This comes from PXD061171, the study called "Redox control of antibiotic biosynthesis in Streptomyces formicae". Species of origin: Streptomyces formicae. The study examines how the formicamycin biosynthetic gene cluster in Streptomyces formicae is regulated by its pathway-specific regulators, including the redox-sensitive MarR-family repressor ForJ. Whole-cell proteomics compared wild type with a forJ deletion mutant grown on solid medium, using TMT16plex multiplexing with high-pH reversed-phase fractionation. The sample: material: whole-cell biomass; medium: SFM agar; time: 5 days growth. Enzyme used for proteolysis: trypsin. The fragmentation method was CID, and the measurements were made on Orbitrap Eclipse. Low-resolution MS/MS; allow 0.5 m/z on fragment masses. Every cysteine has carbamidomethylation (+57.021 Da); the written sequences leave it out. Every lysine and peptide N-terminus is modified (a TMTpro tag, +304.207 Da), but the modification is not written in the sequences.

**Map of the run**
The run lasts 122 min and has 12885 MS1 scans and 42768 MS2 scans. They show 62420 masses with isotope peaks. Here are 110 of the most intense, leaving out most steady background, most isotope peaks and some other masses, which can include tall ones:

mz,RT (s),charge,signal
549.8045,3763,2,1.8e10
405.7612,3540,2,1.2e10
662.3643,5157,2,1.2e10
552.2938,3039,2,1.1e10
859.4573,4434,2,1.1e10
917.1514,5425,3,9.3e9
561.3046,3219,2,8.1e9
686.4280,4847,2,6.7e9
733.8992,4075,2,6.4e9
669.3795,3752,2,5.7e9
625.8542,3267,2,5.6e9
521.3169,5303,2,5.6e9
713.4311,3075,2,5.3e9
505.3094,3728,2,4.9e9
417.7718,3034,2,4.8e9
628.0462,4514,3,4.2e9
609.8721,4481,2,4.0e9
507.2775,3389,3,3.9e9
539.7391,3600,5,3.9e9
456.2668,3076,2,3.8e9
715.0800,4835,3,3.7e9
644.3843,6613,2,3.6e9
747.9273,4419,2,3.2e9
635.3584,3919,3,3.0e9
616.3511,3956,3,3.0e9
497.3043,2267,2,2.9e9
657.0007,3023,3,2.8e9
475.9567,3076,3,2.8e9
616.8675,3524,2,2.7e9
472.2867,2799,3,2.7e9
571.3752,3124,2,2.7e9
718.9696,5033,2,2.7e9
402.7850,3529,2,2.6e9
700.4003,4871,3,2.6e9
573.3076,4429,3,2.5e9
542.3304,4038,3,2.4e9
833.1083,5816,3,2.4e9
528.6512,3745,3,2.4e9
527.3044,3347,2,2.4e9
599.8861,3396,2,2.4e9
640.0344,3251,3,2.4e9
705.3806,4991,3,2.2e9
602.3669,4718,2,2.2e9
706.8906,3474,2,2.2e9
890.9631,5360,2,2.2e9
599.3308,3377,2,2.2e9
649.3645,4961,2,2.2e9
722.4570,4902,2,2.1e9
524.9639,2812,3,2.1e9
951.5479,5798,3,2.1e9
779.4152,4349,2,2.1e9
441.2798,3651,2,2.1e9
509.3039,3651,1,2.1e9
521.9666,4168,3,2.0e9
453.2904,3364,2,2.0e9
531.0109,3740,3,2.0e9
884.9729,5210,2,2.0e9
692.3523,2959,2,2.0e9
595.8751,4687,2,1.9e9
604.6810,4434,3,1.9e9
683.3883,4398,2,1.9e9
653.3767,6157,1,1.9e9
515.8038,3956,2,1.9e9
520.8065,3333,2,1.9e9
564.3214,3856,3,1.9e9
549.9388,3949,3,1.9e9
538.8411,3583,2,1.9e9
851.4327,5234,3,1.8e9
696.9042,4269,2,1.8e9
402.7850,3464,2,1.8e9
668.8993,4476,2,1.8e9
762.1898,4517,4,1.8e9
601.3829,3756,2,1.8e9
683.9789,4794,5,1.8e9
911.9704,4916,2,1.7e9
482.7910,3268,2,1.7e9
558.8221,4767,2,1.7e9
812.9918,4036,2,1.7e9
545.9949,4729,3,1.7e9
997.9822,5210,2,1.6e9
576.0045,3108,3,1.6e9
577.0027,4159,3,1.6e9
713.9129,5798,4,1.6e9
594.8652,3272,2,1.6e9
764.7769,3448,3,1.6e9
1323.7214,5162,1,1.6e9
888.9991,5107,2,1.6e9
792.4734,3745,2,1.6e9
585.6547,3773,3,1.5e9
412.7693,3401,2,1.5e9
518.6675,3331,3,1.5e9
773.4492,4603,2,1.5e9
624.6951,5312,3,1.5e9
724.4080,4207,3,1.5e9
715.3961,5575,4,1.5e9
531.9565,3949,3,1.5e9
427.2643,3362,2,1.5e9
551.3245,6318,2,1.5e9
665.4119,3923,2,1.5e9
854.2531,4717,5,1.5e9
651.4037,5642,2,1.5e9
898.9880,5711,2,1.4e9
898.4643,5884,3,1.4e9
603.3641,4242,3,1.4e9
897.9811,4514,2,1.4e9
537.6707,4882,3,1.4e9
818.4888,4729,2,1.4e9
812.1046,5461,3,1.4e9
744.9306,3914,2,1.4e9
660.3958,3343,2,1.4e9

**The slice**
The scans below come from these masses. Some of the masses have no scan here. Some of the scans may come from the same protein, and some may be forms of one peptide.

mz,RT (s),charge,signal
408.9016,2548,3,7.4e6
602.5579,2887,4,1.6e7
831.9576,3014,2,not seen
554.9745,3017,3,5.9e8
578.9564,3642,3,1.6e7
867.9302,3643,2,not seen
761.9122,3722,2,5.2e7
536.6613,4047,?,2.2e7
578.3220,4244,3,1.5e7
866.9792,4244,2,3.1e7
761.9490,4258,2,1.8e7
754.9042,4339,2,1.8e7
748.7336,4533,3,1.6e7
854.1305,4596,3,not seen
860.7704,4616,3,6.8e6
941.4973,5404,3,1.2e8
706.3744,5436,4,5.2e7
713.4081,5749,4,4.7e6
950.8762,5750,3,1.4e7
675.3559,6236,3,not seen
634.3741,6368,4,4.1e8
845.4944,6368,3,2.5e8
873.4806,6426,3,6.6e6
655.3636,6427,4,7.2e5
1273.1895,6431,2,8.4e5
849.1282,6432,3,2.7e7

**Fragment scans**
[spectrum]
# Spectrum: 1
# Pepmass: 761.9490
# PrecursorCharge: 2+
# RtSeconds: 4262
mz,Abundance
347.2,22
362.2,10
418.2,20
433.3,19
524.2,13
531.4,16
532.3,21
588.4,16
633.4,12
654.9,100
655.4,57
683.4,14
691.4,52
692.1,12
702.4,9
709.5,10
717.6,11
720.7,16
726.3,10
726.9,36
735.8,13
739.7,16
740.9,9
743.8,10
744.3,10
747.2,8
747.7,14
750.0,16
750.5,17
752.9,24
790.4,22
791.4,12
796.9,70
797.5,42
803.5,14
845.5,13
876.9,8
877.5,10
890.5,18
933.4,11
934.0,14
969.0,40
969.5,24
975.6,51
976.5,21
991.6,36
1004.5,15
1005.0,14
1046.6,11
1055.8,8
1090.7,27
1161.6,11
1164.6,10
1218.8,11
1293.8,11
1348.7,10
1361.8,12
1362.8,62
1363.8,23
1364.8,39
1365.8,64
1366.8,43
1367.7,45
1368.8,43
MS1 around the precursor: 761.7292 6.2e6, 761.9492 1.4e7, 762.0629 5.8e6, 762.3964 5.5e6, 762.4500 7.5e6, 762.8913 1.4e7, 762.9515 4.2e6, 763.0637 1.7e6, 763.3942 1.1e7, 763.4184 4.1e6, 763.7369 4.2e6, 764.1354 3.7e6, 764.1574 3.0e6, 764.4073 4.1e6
Interpretation: GAVTSPTFVIAR [90%]
From: tRNA (Adenosine(37)-N6)-threonylcarbamoyltransferase complex ATPase subunit type 1 TsaE (tsaE, A0ABY3WDZ5)
Interpreted peaks: b1 (362.2) | b2 (433.3) | b3 (532.3) | y5-17 (588.4) | b4 (633.4) | b5-18 (702.4) | b5 (720.7) | p-18^2 (752.9) | y7 (803.5) | y8 (890.5) | y9 (991.6) | y10 (1090.7) | y11 (1161.6) | b9 (1164.6) | b11 (1348.7)

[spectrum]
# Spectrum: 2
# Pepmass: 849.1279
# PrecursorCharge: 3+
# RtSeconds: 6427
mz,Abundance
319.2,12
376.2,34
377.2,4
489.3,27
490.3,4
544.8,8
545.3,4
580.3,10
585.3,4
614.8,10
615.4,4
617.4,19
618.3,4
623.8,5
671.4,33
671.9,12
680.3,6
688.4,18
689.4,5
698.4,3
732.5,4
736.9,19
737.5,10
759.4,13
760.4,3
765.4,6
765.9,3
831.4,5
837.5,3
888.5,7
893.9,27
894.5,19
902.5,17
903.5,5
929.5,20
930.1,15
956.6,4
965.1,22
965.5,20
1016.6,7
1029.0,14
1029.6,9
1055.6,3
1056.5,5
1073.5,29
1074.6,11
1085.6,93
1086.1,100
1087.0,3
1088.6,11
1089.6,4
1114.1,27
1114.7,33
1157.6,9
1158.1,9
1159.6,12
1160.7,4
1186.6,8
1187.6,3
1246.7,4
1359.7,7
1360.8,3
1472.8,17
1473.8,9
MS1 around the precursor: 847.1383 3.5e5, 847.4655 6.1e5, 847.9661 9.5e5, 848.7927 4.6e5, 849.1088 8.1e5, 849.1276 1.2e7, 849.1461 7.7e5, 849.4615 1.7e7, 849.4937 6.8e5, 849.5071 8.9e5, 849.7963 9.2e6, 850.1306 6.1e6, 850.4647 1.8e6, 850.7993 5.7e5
Interpretation: QGELGLWASLLGQEAAQIGSGR [98%]
From: Pyruvate dehydrogenase (Acetyl-transferring) E1 component subunit alpha (pdhA, A0ABY3WCA3)
Interpreted peaks: y3 (319.2) | y4 (376.2) | y4 isotope (377.2) | y5 (489.3) | b8^2 (580.3) | y6 (617.4) | y6 isotope (618.3) | y7-17 (671.4) | y7 (688.4) | y7 isotope (689.4) | b4 (732.5) | b11^2 (736.9) | y8 (759.4) | y8 isotope (760.4) | b12^2 (765.4) | y9 (888.5) | b14^2 (893.9) | b6 (902.5) | b6 isotope (903.5) | b15^2 (929.5) | b16^2 (965.1) | y10 (1016.6) | b17^2 or y20^2 (1029.0) | y11-18 (1055.6) | y11-17 (1056.5) | y11 (1073.5) | y11 isotope (1074.6) | b18^2 (1085.6) | b7 (1088.6) | b7 isotope (1089.6) | b19^2 (1114.1) | b20^2 (1157.6) | b8 (1159.6) | b8 isotope (1160.7) | y12 (1186.6) | y12 isotope (1187.6) | b9 (1246.7) | b10 (1359.7) | b10 isotope (1360.8) | b11 (1472.8) | b11 isotope (1473.8)

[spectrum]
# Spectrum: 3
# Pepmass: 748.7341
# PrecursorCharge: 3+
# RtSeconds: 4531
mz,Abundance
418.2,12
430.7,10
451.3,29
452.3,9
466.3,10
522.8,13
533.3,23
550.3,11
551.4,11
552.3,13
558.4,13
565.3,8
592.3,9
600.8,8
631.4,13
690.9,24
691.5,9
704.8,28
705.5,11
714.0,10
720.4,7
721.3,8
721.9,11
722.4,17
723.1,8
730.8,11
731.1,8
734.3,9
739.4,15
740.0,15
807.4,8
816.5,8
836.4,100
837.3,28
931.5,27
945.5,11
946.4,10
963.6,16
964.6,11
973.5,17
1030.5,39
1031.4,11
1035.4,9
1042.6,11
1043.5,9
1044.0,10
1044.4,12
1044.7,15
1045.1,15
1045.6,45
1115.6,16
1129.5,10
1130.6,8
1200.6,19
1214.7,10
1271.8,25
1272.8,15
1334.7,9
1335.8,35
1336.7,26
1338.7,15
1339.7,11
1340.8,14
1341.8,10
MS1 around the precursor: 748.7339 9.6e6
Interpretation: LNVN(deam)GGAIAVGHPFGMTGAR [90%]; alternatively LN(deam)VNGGAIAVGHPFGMTGAR [5%]
From: 3-ketoacyl-CoA thiolase, Acetyl-CoA acetyltransferase (KY5_3277, A0A291Q9Z2)
Interpreted peaks (best match): y11^2 (565.3) | y6 (592.3) | y12^2 (600.8) | b3 (631.4) | b12^2 (704.8) | y7 (739.4) | y17^2 (807.4) | y8 (836.4) | y8 isotope (837.3) | b7 (931.5) | y9 (973.5) | y10 (1030.5) | y10 isotope (1031.4) | b8 (1044.7) | b9 (1115.6) | y11 (1129.5) | y11 isotope (1130.6) | y12 (1200.6) | b10 (1214.7) | b11 (1271.8) | b11 isotope (1272.8)

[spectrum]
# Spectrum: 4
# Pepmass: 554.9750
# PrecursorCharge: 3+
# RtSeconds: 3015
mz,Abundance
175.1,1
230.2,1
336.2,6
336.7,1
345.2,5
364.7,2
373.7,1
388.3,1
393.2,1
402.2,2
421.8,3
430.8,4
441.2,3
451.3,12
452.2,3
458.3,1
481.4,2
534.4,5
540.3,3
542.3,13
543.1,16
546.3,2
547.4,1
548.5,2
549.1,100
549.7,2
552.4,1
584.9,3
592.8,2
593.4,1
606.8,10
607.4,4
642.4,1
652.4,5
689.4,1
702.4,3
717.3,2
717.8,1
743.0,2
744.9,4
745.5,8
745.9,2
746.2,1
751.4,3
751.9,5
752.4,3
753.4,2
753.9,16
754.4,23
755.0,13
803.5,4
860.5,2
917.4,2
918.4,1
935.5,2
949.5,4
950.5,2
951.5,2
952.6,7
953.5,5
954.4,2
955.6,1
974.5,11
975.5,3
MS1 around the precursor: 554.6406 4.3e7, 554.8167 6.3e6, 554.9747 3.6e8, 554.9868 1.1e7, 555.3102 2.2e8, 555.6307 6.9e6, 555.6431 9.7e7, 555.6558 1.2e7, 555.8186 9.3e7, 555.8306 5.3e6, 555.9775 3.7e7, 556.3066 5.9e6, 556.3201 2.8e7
Interpretation: SFYTGGGHTK [99%]
From: Cytochrome (KY5_6932, A0A291QJF7)
Interpreted peaks: y3^2 (345.2) | y1 (451.3) | y1 isotope (452.2) | y7^2 (481.4) | y2-18 (534.4) | p-18^3 (549.1) | b9^2 (606.8) | b3 (702.4) | b6 (917.4) | b6 isotope (918.4) | b7 (974.5) | b7 isotope (975.5)

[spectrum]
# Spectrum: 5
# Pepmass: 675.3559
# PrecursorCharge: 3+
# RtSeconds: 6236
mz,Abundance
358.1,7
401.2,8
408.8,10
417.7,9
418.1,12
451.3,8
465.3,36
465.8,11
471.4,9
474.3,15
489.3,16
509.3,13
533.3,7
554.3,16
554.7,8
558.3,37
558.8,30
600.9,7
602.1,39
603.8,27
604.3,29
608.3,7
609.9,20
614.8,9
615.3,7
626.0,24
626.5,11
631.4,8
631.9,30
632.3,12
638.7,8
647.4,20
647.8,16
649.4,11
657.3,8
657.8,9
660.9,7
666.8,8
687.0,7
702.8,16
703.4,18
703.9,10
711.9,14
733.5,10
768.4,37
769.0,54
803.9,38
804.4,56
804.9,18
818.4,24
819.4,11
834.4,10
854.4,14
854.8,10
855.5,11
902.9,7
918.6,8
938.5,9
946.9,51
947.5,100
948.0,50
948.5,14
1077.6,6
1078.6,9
Interpretation: ADEITLCVSELATNAL [90%]
From: Serine phosphatase RsbU, regulator of sigma subunit (KY5_6159, A0A291QI28)
Interpreted peaks: y4-17 (401.2) | y4 (418.1) | y5 (489.3) | y6 (602.1) | b8^2 (603.8) | b9^2 (647.4) | b10^2 (711.9) | b4 (733.5) | b11^2 (768.4) | b12^2 (804.4) | y8 (818.4) | y8 isotope (819.4) | b5 (834.4) | b13^2 (854.4) | b15^2 (946.9) | y10 (1077.6)

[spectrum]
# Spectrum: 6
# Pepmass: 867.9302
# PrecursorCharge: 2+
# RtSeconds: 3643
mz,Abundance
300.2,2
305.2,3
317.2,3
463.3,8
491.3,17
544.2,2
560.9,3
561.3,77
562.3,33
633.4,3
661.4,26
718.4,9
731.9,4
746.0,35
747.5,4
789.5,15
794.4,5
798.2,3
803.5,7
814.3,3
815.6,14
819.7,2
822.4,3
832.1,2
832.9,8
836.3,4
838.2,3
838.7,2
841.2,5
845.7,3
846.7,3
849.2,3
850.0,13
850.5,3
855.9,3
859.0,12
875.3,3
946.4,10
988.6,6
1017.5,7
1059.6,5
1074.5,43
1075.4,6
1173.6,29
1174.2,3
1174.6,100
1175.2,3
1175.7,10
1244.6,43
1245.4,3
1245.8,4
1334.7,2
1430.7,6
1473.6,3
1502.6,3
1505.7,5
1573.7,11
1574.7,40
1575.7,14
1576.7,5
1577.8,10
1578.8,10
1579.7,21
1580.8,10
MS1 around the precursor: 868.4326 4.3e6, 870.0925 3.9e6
Interpretation: WAVGAAQADCRPE [99%]
From: Cytochrome (KY5_6932, A0A291QJF7)
Interpreted peaks: a1 (463.3) | b1 (491.3) | y4 (561.3) | a3 (633.4) | b3 (661.4) | b4 (718.4) | b11^2 (746.0) | y6 (747.5) | b5 (789.5) | p-18^2 (859.0) | y7 (875.3) | y8 (946.4) | b7 (988.6) | y9 (1017.5) | b8 (1059.6) | y10 (1074.5) | y10 isotope (1075.4) | y11 (1173.6) | b9 (1174.6) | y12 (1244.6) | b10 (1334.7) | b11-17 (1473.6)

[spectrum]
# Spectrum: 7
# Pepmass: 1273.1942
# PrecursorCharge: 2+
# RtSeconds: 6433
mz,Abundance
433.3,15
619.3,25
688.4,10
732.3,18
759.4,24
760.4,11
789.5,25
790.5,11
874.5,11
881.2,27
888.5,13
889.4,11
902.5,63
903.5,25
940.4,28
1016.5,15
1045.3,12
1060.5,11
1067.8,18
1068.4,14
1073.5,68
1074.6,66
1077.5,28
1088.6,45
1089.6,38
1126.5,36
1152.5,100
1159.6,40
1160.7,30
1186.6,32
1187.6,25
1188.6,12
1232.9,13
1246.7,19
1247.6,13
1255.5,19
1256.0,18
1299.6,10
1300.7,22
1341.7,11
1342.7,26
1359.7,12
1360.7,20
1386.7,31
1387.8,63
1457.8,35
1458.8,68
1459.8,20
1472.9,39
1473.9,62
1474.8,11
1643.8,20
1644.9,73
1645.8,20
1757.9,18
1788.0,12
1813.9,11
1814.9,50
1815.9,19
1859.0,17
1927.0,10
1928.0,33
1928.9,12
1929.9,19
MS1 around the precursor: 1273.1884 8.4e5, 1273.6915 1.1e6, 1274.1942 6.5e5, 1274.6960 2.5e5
Same neutral mass as scan 2, in a different charge state and at about the same time. Shared peaks include that scan's b10, b11, y7, y8, y9, y10, y11 and y12.
Interpretation: QGELGLWASLLGQEAAQIGSGR [99%]
From: Pyruvate dehydrogenase (Acetyl-transferring) E1 component subunit alpha (pdhA, A0ABY3WCA3)
Interpreted peaks: b1 (433.3) | b3 (619.3) | y7 (688.4) | b4 (732.3) | y8 (759.4) | y8 isotope (760.4) | b5 (789.5) | b5 isotope (790.5) | a6 (874.5) | y9 (888.5) | b6 (902.5) | b6 isotope (903.5) | y10 (1016.5) | a7 (1060.5) | y11 (1073.5) | b7 (1088.6) | b7 isotope (1089.6) | b8 (1159.6) | b8 isotope (1160.7) | y12 (1186.6) | y12 isotope (1187.6) | b9 (1246.7) | b9 isotope (1247.6) | y13 (1299.6) | b10-18 (1341.7) | b10-17 (1342.7) | b10 (1359.7) | y14 (1386.7) | y15 (1457.8) | b11 (1472.9) | y16 (1643.8) | y18 (1813.9) | y19 (1927.0)

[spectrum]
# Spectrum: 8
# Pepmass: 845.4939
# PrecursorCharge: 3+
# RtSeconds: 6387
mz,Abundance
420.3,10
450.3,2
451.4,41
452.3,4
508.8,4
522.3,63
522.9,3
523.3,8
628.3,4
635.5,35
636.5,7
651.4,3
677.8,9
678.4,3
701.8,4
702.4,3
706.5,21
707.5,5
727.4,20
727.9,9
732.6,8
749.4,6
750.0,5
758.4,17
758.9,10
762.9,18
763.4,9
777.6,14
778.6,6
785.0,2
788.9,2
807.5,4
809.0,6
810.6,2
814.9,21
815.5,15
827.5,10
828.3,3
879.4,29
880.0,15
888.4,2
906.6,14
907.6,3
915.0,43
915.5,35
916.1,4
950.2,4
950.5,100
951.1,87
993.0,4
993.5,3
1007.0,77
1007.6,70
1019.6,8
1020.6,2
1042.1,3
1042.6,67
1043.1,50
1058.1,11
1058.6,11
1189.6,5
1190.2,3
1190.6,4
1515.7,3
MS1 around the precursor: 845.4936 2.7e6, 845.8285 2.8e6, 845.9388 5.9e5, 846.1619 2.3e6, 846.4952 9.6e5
Interpretation: DLRPDDLTATIIEAALAK [99%]
From: 3-ketoacyl-CoA thiolase, Acetyl-CoA acetyltransferase (KY5_3277, A0A291Q9Z2)
Interpreted peaks: b1 (420.3) | y1 (451.4) | y1 isotope (452.3) | b6^2 (508.8) | y2 (522.3) | y3 (635.5) | y3 isotope (636.5) | b9^2 (651.4) | b10^2 (701.8) | y4 (706.5) | y4 isotope (707.5) | b11^2 (758.4) | y5 (777.6) | y5 isotope (778.6) | b12^2 (814.9) | b13^2 (879.4) | y6 (906.6) | y6 isotope (907.6) | b14^2 (915.0) | b15^2 (950.5) | b16^2 (1007.0) | y7 (1019.6) | y7 isotope (1020.6) | b17^2 (1042.6) | y17^2 (1058.6) | b11 (1515.7)

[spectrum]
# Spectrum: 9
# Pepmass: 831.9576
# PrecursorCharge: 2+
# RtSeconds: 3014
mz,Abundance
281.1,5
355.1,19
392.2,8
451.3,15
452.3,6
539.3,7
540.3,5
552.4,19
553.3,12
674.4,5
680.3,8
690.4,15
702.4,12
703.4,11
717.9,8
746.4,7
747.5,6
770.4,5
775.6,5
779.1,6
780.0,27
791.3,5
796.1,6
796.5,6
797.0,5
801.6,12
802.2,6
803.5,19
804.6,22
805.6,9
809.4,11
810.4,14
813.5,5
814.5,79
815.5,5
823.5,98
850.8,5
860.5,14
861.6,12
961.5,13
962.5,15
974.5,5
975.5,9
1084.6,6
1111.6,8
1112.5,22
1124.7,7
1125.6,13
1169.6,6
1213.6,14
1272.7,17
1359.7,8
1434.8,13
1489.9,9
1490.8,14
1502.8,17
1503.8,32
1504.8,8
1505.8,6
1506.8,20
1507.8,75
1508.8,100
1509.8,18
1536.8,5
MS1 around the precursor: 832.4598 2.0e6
The same neutral mass as scan 4, at another charge and at about the same time. The peaks in common include scan 4's b3, b7 and y1.
Interpretation: SFYTGGGHTK [99%]
From: Cytochrome (KY5_6932, A0A291QJF7)
Interpreted peaks: b1 (392.2) | y1 (451.3) | y1 isotope (452.3) | b2 (539.3) | y2 (552.4) | a3 (674.4) | b3 (702.4) | y4 (746.4) | b4 or y5 (803.5) | y6 or b5 (860.5) | y7 (961.5) | b7 (974.5) | b8 (1111.6) | y8 (1124.7)

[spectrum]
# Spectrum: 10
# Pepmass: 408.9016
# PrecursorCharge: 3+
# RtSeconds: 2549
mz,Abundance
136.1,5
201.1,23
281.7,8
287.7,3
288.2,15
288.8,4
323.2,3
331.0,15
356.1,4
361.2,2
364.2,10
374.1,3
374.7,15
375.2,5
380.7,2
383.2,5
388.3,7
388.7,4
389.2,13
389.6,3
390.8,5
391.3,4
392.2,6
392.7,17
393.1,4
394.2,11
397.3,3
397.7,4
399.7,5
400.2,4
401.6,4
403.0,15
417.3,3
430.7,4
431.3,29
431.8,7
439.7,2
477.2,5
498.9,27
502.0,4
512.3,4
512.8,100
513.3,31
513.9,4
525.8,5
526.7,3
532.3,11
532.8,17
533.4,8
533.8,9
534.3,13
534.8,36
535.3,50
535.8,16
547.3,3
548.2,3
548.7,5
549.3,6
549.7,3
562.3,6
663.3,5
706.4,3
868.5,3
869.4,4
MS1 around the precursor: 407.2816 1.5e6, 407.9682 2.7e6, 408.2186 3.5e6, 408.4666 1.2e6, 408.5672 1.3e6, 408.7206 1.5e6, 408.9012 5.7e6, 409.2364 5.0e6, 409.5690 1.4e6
Interpretation: SGLVYEPR [95%]
From: Serine phosphatase RsbU, regulator of sigma subunit (KY5_2674c, A0A291Q7V0)
Interpreted peaks: imm. Y (136.1) | y3^2 (201.1) | b3^2 (281.7) | b4^2 (331.0) | a1 (364.2) | y3-18 (383.2) | y6^2 (389.2) | b1 (392.2) | p-18^3 (403.0) | y7^2 (417.3) | b2-18 (431.3) | a3 (534.3) | b3 (562.3) | y5 (663.3)

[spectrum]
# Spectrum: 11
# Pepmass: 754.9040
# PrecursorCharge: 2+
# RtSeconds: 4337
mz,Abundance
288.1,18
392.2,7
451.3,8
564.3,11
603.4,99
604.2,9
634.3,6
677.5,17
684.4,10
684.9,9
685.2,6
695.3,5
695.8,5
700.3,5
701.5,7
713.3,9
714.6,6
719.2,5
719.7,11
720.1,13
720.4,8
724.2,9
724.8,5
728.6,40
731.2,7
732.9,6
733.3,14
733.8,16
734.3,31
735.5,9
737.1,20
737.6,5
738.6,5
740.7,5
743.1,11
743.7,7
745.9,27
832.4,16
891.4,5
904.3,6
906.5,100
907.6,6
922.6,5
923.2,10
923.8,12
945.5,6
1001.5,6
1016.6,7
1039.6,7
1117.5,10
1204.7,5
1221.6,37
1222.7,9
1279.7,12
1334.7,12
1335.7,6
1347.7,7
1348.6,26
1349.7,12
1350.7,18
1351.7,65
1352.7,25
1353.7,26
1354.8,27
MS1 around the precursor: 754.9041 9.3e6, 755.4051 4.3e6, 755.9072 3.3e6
Interpretation: STALGGDWELR [99%]
From: 2-hydroxyhepta-2,4-diene-1,7-dioate isomerase (KY5_2588c, A0A291Q7V5)
Interpreted peaks: y2 (288.1) | b1 (392.2) | b3 (564.3) | y4 (603.4) | y4 isotope (604.2) | b4 (677.5) | b5 (734.3) | b5 isotope (735.5) | p-18^2 (745.9) | y7 (832.4) | b7 (906.5) | b7 isotope (907.6) | y8 (945.5) | y9 (1016.6) | y10 (1117.5) | b9 (1221.6) | b9 isotope (1222.7) | b10 (1334.7) | b10 isotope (1335.7)

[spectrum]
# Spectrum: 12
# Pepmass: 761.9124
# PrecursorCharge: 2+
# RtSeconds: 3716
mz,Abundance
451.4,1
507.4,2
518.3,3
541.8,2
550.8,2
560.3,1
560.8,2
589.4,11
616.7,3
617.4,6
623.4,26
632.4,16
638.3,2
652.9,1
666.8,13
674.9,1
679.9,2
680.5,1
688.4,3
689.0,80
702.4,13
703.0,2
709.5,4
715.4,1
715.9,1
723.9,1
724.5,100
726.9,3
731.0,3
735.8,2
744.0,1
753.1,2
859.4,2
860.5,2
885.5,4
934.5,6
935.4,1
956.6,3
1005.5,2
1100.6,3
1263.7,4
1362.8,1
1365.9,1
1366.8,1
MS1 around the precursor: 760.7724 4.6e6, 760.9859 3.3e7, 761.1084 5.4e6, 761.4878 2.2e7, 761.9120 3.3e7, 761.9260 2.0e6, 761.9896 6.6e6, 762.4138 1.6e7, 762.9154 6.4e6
Interpretation: NVAPAQAGSYIAG [90%]
From: 2-hydroxyhepta-2,4-diene-1,7-dioate isomerase (KY5_2588c, A0A291Q7V5)
Interpreted peaks: b2 (518.3) | b3 (589.4) | b6 (885.5) | y10 (934.5) | y10 isotope (935.4) | b7 (956.6) | b9 (1100.6) | b10 (1263.7)

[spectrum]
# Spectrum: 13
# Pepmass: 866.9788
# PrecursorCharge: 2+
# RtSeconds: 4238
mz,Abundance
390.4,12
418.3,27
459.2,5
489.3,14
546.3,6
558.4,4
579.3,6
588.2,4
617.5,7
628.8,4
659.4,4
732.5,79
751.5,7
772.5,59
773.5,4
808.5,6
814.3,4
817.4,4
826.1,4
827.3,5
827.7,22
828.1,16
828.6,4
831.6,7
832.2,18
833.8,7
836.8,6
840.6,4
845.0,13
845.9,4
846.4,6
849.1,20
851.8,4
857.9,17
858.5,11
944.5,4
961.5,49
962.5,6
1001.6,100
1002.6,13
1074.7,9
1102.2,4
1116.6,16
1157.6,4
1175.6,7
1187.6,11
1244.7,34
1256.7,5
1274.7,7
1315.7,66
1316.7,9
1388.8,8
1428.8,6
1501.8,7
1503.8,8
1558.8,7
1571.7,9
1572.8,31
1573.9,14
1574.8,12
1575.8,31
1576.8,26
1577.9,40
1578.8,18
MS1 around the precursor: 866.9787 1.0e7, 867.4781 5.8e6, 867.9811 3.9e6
Interpretation: LAGADGGDLTVNIGR [99%]
From: UDP-glucose 4-epimerase (KY5_7125c, A0A291QL03)
Interpreted peaks: a1 (390.4) | b1 (418.3) | y4 (459.2) | b2 (489.3) | b3 (546.3) | y5 (558.4) | b4 (617.5) | y6 (659.4) | b5 (732.5) | y7 (772.5) | y7 isotope (773.5) | b7 (846.4) | p-18^2 (857.9) | y9 (944.5) | b8 (961.5) | b8 isotope (962.5) | y10 (1001.6) | y10 isotope (1002.6) | b9 (1074.7) | y11 (1116.6) | b10-18 (1157.6) | b10 (1175.6) | y12 (1187.6) | y13 (1244.7) | b11-18 (1256.7) | b11 (1274.7) | y14 (1315.7) | y14 isotope (1316.7) | b12 (1388.8) | b13 (1501.8) | b14 (1558.8)

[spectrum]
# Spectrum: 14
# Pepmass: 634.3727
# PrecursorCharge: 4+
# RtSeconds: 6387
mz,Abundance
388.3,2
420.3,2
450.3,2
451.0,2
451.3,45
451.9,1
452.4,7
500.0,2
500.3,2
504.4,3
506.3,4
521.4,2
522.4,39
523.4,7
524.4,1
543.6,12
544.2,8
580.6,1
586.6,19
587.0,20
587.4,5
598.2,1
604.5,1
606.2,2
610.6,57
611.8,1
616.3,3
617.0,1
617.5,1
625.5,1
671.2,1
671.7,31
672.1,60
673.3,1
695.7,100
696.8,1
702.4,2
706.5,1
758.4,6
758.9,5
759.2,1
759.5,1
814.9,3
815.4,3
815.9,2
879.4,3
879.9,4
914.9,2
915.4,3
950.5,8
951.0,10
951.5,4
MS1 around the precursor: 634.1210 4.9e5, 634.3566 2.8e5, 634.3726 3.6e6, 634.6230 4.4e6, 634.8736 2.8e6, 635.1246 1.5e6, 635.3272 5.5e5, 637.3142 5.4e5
The same neutral mass as scan 8, at another charge and at about the same time. The peaks in common include that scan's b12^2, b13^2, b15^2, y1 and y2.
Interpretation: DLRPDDLTATIIEAALAK [99%]
From: 3-ketoacyl-CoA thiolase, Acetyl-CoA acetyltransferase (KY5_3277, A0A291Q9Z2)
Interpreted peaks: y1 (451.3) | y2-18 (504.4) | y2 (522.4) | y2 isotope (523.4) | b12^2 (814.9) | b13^2 (879.4) | b15^2 (951.0)

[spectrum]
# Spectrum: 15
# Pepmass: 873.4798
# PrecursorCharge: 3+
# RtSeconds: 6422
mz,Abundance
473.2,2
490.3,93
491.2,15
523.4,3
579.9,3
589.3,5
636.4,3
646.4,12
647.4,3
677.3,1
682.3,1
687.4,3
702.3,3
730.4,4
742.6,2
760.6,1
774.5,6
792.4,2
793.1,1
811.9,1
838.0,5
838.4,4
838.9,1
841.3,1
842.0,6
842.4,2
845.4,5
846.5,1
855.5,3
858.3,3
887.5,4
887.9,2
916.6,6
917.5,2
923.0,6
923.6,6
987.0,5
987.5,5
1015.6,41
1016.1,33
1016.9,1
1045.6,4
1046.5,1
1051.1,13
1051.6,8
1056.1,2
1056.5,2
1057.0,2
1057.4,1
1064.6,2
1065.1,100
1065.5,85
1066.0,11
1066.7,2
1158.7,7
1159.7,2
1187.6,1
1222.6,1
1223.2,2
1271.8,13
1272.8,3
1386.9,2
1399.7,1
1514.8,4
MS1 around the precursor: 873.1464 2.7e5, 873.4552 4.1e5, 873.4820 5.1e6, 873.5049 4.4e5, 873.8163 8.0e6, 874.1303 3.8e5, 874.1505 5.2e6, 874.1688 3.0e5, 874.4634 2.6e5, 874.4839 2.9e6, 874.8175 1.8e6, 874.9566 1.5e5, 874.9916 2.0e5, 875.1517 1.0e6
Interpretation: LAQISVEIIDQCVAQGVPFAR [99%]
From: succinate dehydrogenase (KY5_7431, A0A291QL66)
Interpreted peaks: y4 (490.3) | y4 isotope (491.2) | y5 (589.3) | y6 (646.4) | y6 isotope (647.4) | b4 (730.4) | y7 (774.5) | b12^2 (838.0) | y8 (845.4) | y8 isotope (846.5) | b13^2 (887.5) | b6 (916.6) | b6 isotope (917.5) | b14^2 (923.0) | b15^2 (987.0) | b16^2 (1015.6) | b7 (1045.6) | b7 isotope (1046.5) | b17^2 (1065.1) | b8 (1158.7) | b8 isotope (1159.7) | b9 (1271.8) | b9 isotope (1272.8) | b11 (1514.8)

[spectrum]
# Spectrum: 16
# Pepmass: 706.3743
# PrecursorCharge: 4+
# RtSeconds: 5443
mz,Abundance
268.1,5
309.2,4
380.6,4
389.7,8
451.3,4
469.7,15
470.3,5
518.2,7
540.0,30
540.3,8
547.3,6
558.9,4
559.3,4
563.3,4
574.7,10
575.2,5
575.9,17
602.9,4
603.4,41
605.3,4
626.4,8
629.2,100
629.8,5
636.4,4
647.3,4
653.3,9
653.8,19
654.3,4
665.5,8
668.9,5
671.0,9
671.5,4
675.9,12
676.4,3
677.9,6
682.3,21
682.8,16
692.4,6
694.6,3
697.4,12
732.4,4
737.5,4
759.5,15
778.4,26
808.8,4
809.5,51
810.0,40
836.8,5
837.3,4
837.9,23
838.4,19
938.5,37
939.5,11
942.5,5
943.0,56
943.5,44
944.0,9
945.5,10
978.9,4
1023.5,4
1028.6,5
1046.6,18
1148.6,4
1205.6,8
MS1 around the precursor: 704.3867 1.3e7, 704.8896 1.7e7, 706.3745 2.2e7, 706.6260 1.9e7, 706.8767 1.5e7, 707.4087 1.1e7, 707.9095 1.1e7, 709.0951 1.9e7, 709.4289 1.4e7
Interpretation: GSDTLCPLGPGLVTGWDFHGK [99%]
From: 2-hydroxyhepta-2,4-diene-1,7-dioate isomerase (KY5_2588c, A0A291Q7V5)
Interpreted peaks: y1 (451.3) | y12^3 (540.0) | y7^2 (575.9) | b9^2 (603.4) | y8^2 (626.4) | y15^3 (629.2) | b4-18 (647.3) | b4 (665.5) | b11-18^2 (671.5) | y9^2 (675.9) | y16^3 (682.8) | y10^2 (732.4) | b5 (778.4) | y12^2 (809.5) | y13^2 (837.9) | b6 (938.5) | b6 isotope (939.5) | y15^2 (943.0) | b8 (1148.6) | b9 (1205.6)

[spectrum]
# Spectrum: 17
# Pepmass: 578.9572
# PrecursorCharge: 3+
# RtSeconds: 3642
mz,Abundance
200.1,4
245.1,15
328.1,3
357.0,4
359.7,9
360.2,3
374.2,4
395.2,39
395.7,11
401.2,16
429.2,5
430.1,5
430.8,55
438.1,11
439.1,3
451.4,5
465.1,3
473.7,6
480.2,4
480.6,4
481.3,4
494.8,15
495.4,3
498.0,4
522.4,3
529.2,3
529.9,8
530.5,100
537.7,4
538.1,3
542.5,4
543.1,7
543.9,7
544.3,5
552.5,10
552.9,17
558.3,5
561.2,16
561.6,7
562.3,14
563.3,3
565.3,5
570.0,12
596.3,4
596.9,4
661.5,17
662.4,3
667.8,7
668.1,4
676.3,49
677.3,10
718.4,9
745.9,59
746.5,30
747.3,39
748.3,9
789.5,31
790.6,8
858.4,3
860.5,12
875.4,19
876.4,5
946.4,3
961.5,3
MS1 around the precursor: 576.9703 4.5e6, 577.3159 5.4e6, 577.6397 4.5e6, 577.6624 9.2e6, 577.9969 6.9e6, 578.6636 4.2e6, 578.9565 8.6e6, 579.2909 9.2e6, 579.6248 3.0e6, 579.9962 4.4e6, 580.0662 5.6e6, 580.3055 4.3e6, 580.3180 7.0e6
Same neutral mass as scan 6, at another charge and at about the same time. Recurring here: scan 6's b3, b4, b5, b11^2, y4, y6, y7 and y8.
Interpretation: WAVGAAQADCRPE [99%]
From: Cytochrome (KY5_6932, A0A291QJF7)
Interpreted peaks: y2 (245.1) | y6^2 (374.2) | b5^2 (395.2) | y3 (401.2) | b6^2 (430.8) | y7^2 (438.1) | y8^2 (473.7) | b7^2 (494.8) | b8^2 (530.5) | y10^2 (537.7) | y4 (561.2) | b3 (661.5) | b3 isotope (662.4) | y5 (676.3) | y5 isotope (677.3) | b4 (718.4) | b11^2 (745.9) | y6 (747.3) | y6 isotope (748.3) | b5 (789.5) | b5 isotope (790.6) | y7-17 (858.4) | b6 (860.5) | y7 (875.4) | y7 isotope (876.4) | y8 (946.4)

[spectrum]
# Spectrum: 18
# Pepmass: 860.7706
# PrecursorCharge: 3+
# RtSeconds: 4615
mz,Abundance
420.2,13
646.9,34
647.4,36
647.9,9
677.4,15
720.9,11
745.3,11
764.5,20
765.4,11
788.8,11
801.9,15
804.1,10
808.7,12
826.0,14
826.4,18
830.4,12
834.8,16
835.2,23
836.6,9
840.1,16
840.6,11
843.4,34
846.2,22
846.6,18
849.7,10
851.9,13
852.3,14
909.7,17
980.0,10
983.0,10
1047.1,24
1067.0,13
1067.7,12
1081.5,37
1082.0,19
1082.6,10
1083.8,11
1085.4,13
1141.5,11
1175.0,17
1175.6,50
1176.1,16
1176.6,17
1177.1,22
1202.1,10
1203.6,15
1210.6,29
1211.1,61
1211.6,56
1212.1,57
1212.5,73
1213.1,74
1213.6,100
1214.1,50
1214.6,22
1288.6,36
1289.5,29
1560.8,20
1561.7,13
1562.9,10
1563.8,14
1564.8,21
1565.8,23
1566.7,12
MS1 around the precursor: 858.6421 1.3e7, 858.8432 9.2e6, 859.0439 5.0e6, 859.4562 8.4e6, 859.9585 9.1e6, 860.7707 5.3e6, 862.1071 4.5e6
Interpretation: DKGGPGGDFYDVFQAGEGR [99%]
From: Serine phosphatase RsbU, regulator of sigma subunit (KY5_2674c, A0A291Q7V0)
Interpreted peaks: b1 (420.2) | b8^2 (647.4) | y7 (764.5) | y7 isotope (765.4) | b10^2 (801.9) | y16^2 (836.6) | b3 (909.7) | y18^2 (1081.5) | b15^2 (1082.0) | y10 (1141.5) | b17^2 (1175.6) | b18^2 (1203.6) | y11 (1288.6) | y11 isotope (1289.5)

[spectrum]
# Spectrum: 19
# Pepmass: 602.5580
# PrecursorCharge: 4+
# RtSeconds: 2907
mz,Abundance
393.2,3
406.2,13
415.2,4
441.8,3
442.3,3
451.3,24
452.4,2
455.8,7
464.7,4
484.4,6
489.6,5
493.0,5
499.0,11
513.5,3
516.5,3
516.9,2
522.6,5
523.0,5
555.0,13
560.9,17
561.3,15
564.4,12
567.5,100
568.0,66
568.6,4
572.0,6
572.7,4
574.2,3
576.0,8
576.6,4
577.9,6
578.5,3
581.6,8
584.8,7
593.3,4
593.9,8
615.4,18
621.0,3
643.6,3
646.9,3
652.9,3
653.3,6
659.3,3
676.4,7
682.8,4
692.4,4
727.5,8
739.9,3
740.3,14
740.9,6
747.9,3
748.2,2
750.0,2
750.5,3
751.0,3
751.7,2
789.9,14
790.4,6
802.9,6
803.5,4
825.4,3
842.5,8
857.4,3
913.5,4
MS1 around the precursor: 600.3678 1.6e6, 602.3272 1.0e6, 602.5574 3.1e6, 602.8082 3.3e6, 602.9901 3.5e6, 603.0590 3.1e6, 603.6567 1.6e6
Interpretation: unknown

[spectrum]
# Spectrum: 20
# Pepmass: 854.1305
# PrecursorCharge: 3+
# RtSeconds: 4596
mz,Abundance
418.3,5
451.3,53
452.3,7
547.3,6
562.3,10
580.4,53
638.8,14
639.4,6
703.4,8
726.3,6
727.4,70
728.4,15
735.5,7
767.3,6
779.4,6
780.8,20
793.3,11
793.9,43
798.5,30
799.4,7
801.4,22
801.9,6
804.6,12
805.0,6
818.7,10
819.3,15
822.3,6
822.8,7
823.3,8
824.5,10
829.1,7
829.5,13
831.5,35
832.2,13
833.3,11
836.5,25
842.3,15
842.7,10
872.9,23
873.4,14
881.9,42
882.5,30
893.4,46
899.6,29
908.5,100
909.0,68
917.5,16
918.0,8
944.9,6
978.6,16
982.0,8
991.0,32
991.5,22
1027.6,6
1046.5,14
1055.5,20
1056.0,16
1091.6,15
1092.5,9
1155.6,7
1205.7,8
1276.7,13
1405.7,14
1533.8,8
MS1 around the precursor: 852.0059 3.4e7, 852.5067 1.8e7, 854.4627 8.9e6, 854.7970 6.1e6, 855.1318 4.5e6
Interpretation: LSTTGDVLNAEQQTAFEK [99%]
From: Cytochrome (KY5_6932, A0A291QJF7)
Interpreted peaks: b1 (418.3) | y1 (451.3) | y1 isotope (452.3) | y2-18 (562.3) | y2 (580.4) | b10^2 (638.8) | b11^2 (703.4) | y10-18^2 (726.3) | y3 (727.4) | y3 isotope (728.4) | y10^2 (735.5) | b12^2 (767.3) | y4 (798.5) | y4 isotope (799.4) | b13-18^2 (822.3) | b13^2 (831.5) | b14-18^2 (872.9) | b14^2 (881.9) | y5 (899.6) | b15-18^2 (908.5) | b15^2 (917.5) | b16-18^2 (982.0) | b16^2 (991.0) | y6 (1027.6) | b17-18^2 (1046.5) | b17^2 (1055.5) | b8 (1091.6) | b8 isotope (1092.5) | y7 (1155.6) | b9 (1205.7) | b10 (1276.7) | b11 (1405.7) | b12 (1533.8)

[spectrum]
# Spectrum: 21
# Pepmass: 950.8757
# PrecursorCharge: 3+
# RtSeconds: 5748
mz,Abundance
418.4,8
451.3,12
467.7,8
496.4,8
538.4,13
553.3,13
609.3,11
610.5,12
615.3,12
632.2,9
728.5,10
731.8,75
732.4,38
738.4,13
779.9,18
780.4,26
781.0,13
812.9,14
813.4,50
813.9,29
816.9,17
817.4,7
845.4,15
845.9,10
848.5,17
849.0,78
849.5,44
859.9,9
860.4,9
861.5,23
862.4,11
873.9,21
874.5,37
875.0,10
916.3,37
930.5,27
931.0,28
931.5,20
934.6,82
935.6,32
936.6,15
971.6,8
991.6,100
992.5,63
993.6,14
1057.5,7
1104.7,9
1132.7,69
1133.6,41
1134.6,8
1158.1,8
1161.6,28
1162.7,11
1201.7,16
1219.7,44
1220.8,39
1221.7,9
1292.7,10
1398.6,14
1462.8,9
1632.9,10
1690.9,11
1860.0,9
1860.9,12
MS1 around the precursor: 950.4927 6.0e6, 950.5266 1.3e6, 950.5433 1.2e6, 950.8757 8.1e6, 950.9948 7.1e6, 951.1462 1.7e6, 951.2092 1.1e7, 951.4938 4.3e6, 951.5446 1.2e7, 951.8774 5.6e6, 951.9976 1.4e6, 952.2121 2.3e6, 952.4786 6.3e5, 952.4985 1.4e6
Interpretation: IVSTGVTGLSPEIMGLGPVEASK [99%]
From: 3-ketoacyl-CoA thiolase, Acetyl-CoA acetyltransferase (KY5_3277, A0A291Q9Z2)
Interpreted peaks: b1 (418.4) | y1 (451.3) | y6^2 (467.7) | y7^2 (496.4) | y2 (538.4) | y3 (609.3) | b10^2 (610.5) | y4 (738.4) | b13^2 (780.4) | y13^2 (816.9) | b14^2 (845.4) | y14^2 (859.9) | b6 (861.5) | b6 isotope (862.4) | b15^2 (874.5) | y15^2 (916.3) | b16^2 (931.0) | y6 (934.6) | y6 isotope (935.6) | y7 (991.6) | y7 isotope (992.5) | b19^2 (1057.5) | y8 or a9 (1104.7) | b9 (1132.7) | b9 isotope (1133.6) | y9 (1161.6) | y9 isotope (1162.7) | b10-18 (1201.7) | b10 (1219.7) | b10 isotope (1220.8) | y10 (1292.7) | b16 (1860.0) | b16 isotope (1860.9)

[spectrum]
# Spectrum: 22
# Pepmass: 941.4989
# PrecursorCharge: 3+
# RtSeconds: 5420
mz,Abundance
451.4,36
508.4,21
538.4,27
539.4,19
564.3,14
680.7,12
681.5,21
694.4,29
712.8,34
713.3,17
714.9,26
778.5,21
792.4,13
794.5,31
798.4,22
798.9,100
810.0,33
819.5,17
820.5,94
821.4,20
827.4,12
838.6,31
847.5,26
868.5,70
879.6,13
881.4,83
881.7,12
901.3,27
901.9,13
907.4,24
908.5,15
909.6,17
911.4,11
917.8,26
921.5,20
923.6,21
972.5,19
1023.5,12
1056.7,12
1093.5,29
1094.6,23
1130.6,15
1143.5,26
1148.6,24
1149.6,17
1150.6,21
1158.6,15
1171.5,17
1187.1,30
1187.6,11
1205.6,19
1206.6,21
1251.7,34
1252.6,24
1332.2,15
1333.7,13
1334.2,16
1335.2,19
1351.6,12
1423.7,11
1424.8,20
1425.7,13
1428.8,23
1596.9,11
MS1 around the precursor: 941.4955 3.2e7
Same neutral mass as scan 16, in a different charge state and at about the same time. The peaks in common include that scan's b5, b8, b9 and y1.
Interpretation: GSDTLCPLGPGLVTGWDFHGK [99%]
From: 2-hydroxyhepta-2,4-diene-1,7-dioate isomerase (KY5_2588c, A0A291Q7V5)
Interpreted peaks: y1 (451.4) | y2 (508.4) | b3 (564.3) | b11^2 (680.7) | b5 (778.5) | y4 (792.4) | y5 (907.4) | y5 isotope (908.5) | y16^2 (1023.5) | y6 (1093.5) | y6 isotope (1094.6) | b8 (1148.6) | b8 isotope (1149.6) | y7 (1150.6) | y19^2 or b9-18 (1187.6) | b9 (1205.6) | y8 (1251.7) | y8 isotope (1252.6) | y9-17 (1333.7)

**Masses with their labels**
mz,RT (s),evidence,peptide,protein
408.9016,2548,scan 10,SGLVYEPR,"Serine phosphatase RsbU, regulator of sigma subunit (A0A291Q7V0)"
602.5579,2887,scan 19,unassigned,-
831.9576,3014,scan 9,SFYTGGGHTK,Cytochrome (A0A291QJF7)
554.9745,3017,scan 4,SFYTGGGHTK,Cytochrome (A0A291QJF7)
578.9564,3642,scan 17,WAVGAAQADCRPE,Cytochrome (A0A291QJF7)
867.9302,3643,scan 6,WAVGAAQADCRPE,Cytochrome (A0A291QJF7)
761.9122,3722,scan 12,NVAPAQAGSYIAG,"2-hydroxyhepta-2,4-diene-1,7-dioate isomerase (A0A291Q7V5)"
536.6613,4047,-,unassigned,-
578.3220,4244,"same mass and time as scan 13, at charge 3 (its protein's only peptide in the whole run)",LAGADGGDLTVNIGR,UDP-glucose 4-epimerase (A0A291QL03) (rests on one peptide)
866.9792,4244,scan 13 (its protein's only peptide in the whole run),LAGADGGDLTVNIGR,UDP-glucose 4-epimerase (A0A291QL03) (rests on one peptide)
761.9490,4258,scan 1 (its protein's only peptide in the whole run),GAVTSPTFVIAR,tsaE (rests on one peptide)
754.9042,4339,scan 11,STALGGDWELR,"2-hydroxyhepta-2,4-diene-1,7-dioate isomerase (A0A291Q7V5)"
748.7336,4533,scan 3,LNVN(deam)GGAIAVGHPFGMTGAR (site uncertain),"3-ketoacyl-CoA thiolase, Acetyl-CoA acetyltransferase (A0A291Q9Z2)"
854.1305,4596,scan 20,LSTTGDVLNAEQQTAFEK,Cytochrome (A0A291QJF7)
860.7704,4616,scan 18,DKGGPGGDFYDVFQAGEGR,"Serine phosphatase RsbU, regulator of sigma subunit (A0A291Q7V0)"
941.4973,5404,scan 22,GSDTLCPLGPGLVTGWDFHGK,"2-hydroxyhepta-2,4-diene-1,7-dioate isomerase (A0A291Q7V5)"
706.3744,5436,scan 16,GSDTLCPLGPGLVTGWDFHGK,"2-hydroxyhepta-2,4-diene-1,7-dioate isomerase (A0A291Q7V5)"
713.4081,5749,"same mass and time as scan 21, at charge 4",IVSTGVTGLSPEIMGLGPVEASK,"3-ketoacyl-CoA thiolase, Acetyl-CoA acetyltransferase (A0A291Q9Z2)"
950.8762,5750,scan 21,IVSTGVTGLSPEIMGLGPVEASK,"3-ketoacyl-CoA thiolase, Acetyl-CoA acetyltransferase (A0A291Q9Z2)"
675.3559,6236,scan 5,ADEITLCVSELATNAL,"Serine phosphatase RsbU, regulator of sigma subunit (A0A291QI28)"
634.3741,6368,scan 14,DLRPDDLTATIIEAALAK,"3-ketoacyl-CoA thiolase, Acetyl-CoA acetyltransferase (A0A291Q9Z2)"
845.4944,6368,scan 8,DLRPDDLTATIIEAALAK,"3-ketoacyl-CoA thiolase, Acetyl-CoA acetyltransferase (A0A291Q9Z2)"
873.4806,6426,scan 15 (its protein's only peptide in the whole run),LAQISVEIIDQCVAQGVPFAR,succinate dehydrogenase (A0A291QL66) (rests on one peptide)
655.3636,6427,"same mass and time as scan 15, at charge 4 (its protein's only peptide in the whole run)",LAQISVEIIDQCVAQGVPFAR,succinate dehydrogenase (A0A291QL66) (rests on one peptide)
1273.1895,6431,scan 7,QGELGLWASLLGQEAAQIGSGR,pdhA
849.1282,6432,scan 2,QGELGLWASLLGQEAAQIGSGR,pdhA

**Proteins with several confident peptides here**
- Scans 3, 8, 14 and 21: 3 peptides of 3-ketoacyl-CoA thiolase, Acetyl-CoA acetyltransferase (KY5_3277, A0A291Q9Z2). These scans cover residues 24-41, 287-309 and 349-368 of its 405 residues.
- Scans 4, 6, 9, 17 and 20: 3 peptides of Cytochrome (KY5_6932, A0A291QJF7). These scans cover residues 95-112, 224-233 and 251-263 of its 464 residues.
- Scans 10 and 18: 2 peptides of Serine phosphatase RsbU, regulator of sigma subunit (KY5_2674c, A0A291Q7V0). These scans cover residues 400-426 of its 638 residues.
- Scans 11, 12, 16 and 22: 3 peptides of 2-hydroxyhepta-2,4-diene-1,7-dioate isomerase (KY5_2588c, A0A291Q7V5). These scans cover residues 117-129, 154-174 and 270-280 of its 287 residues.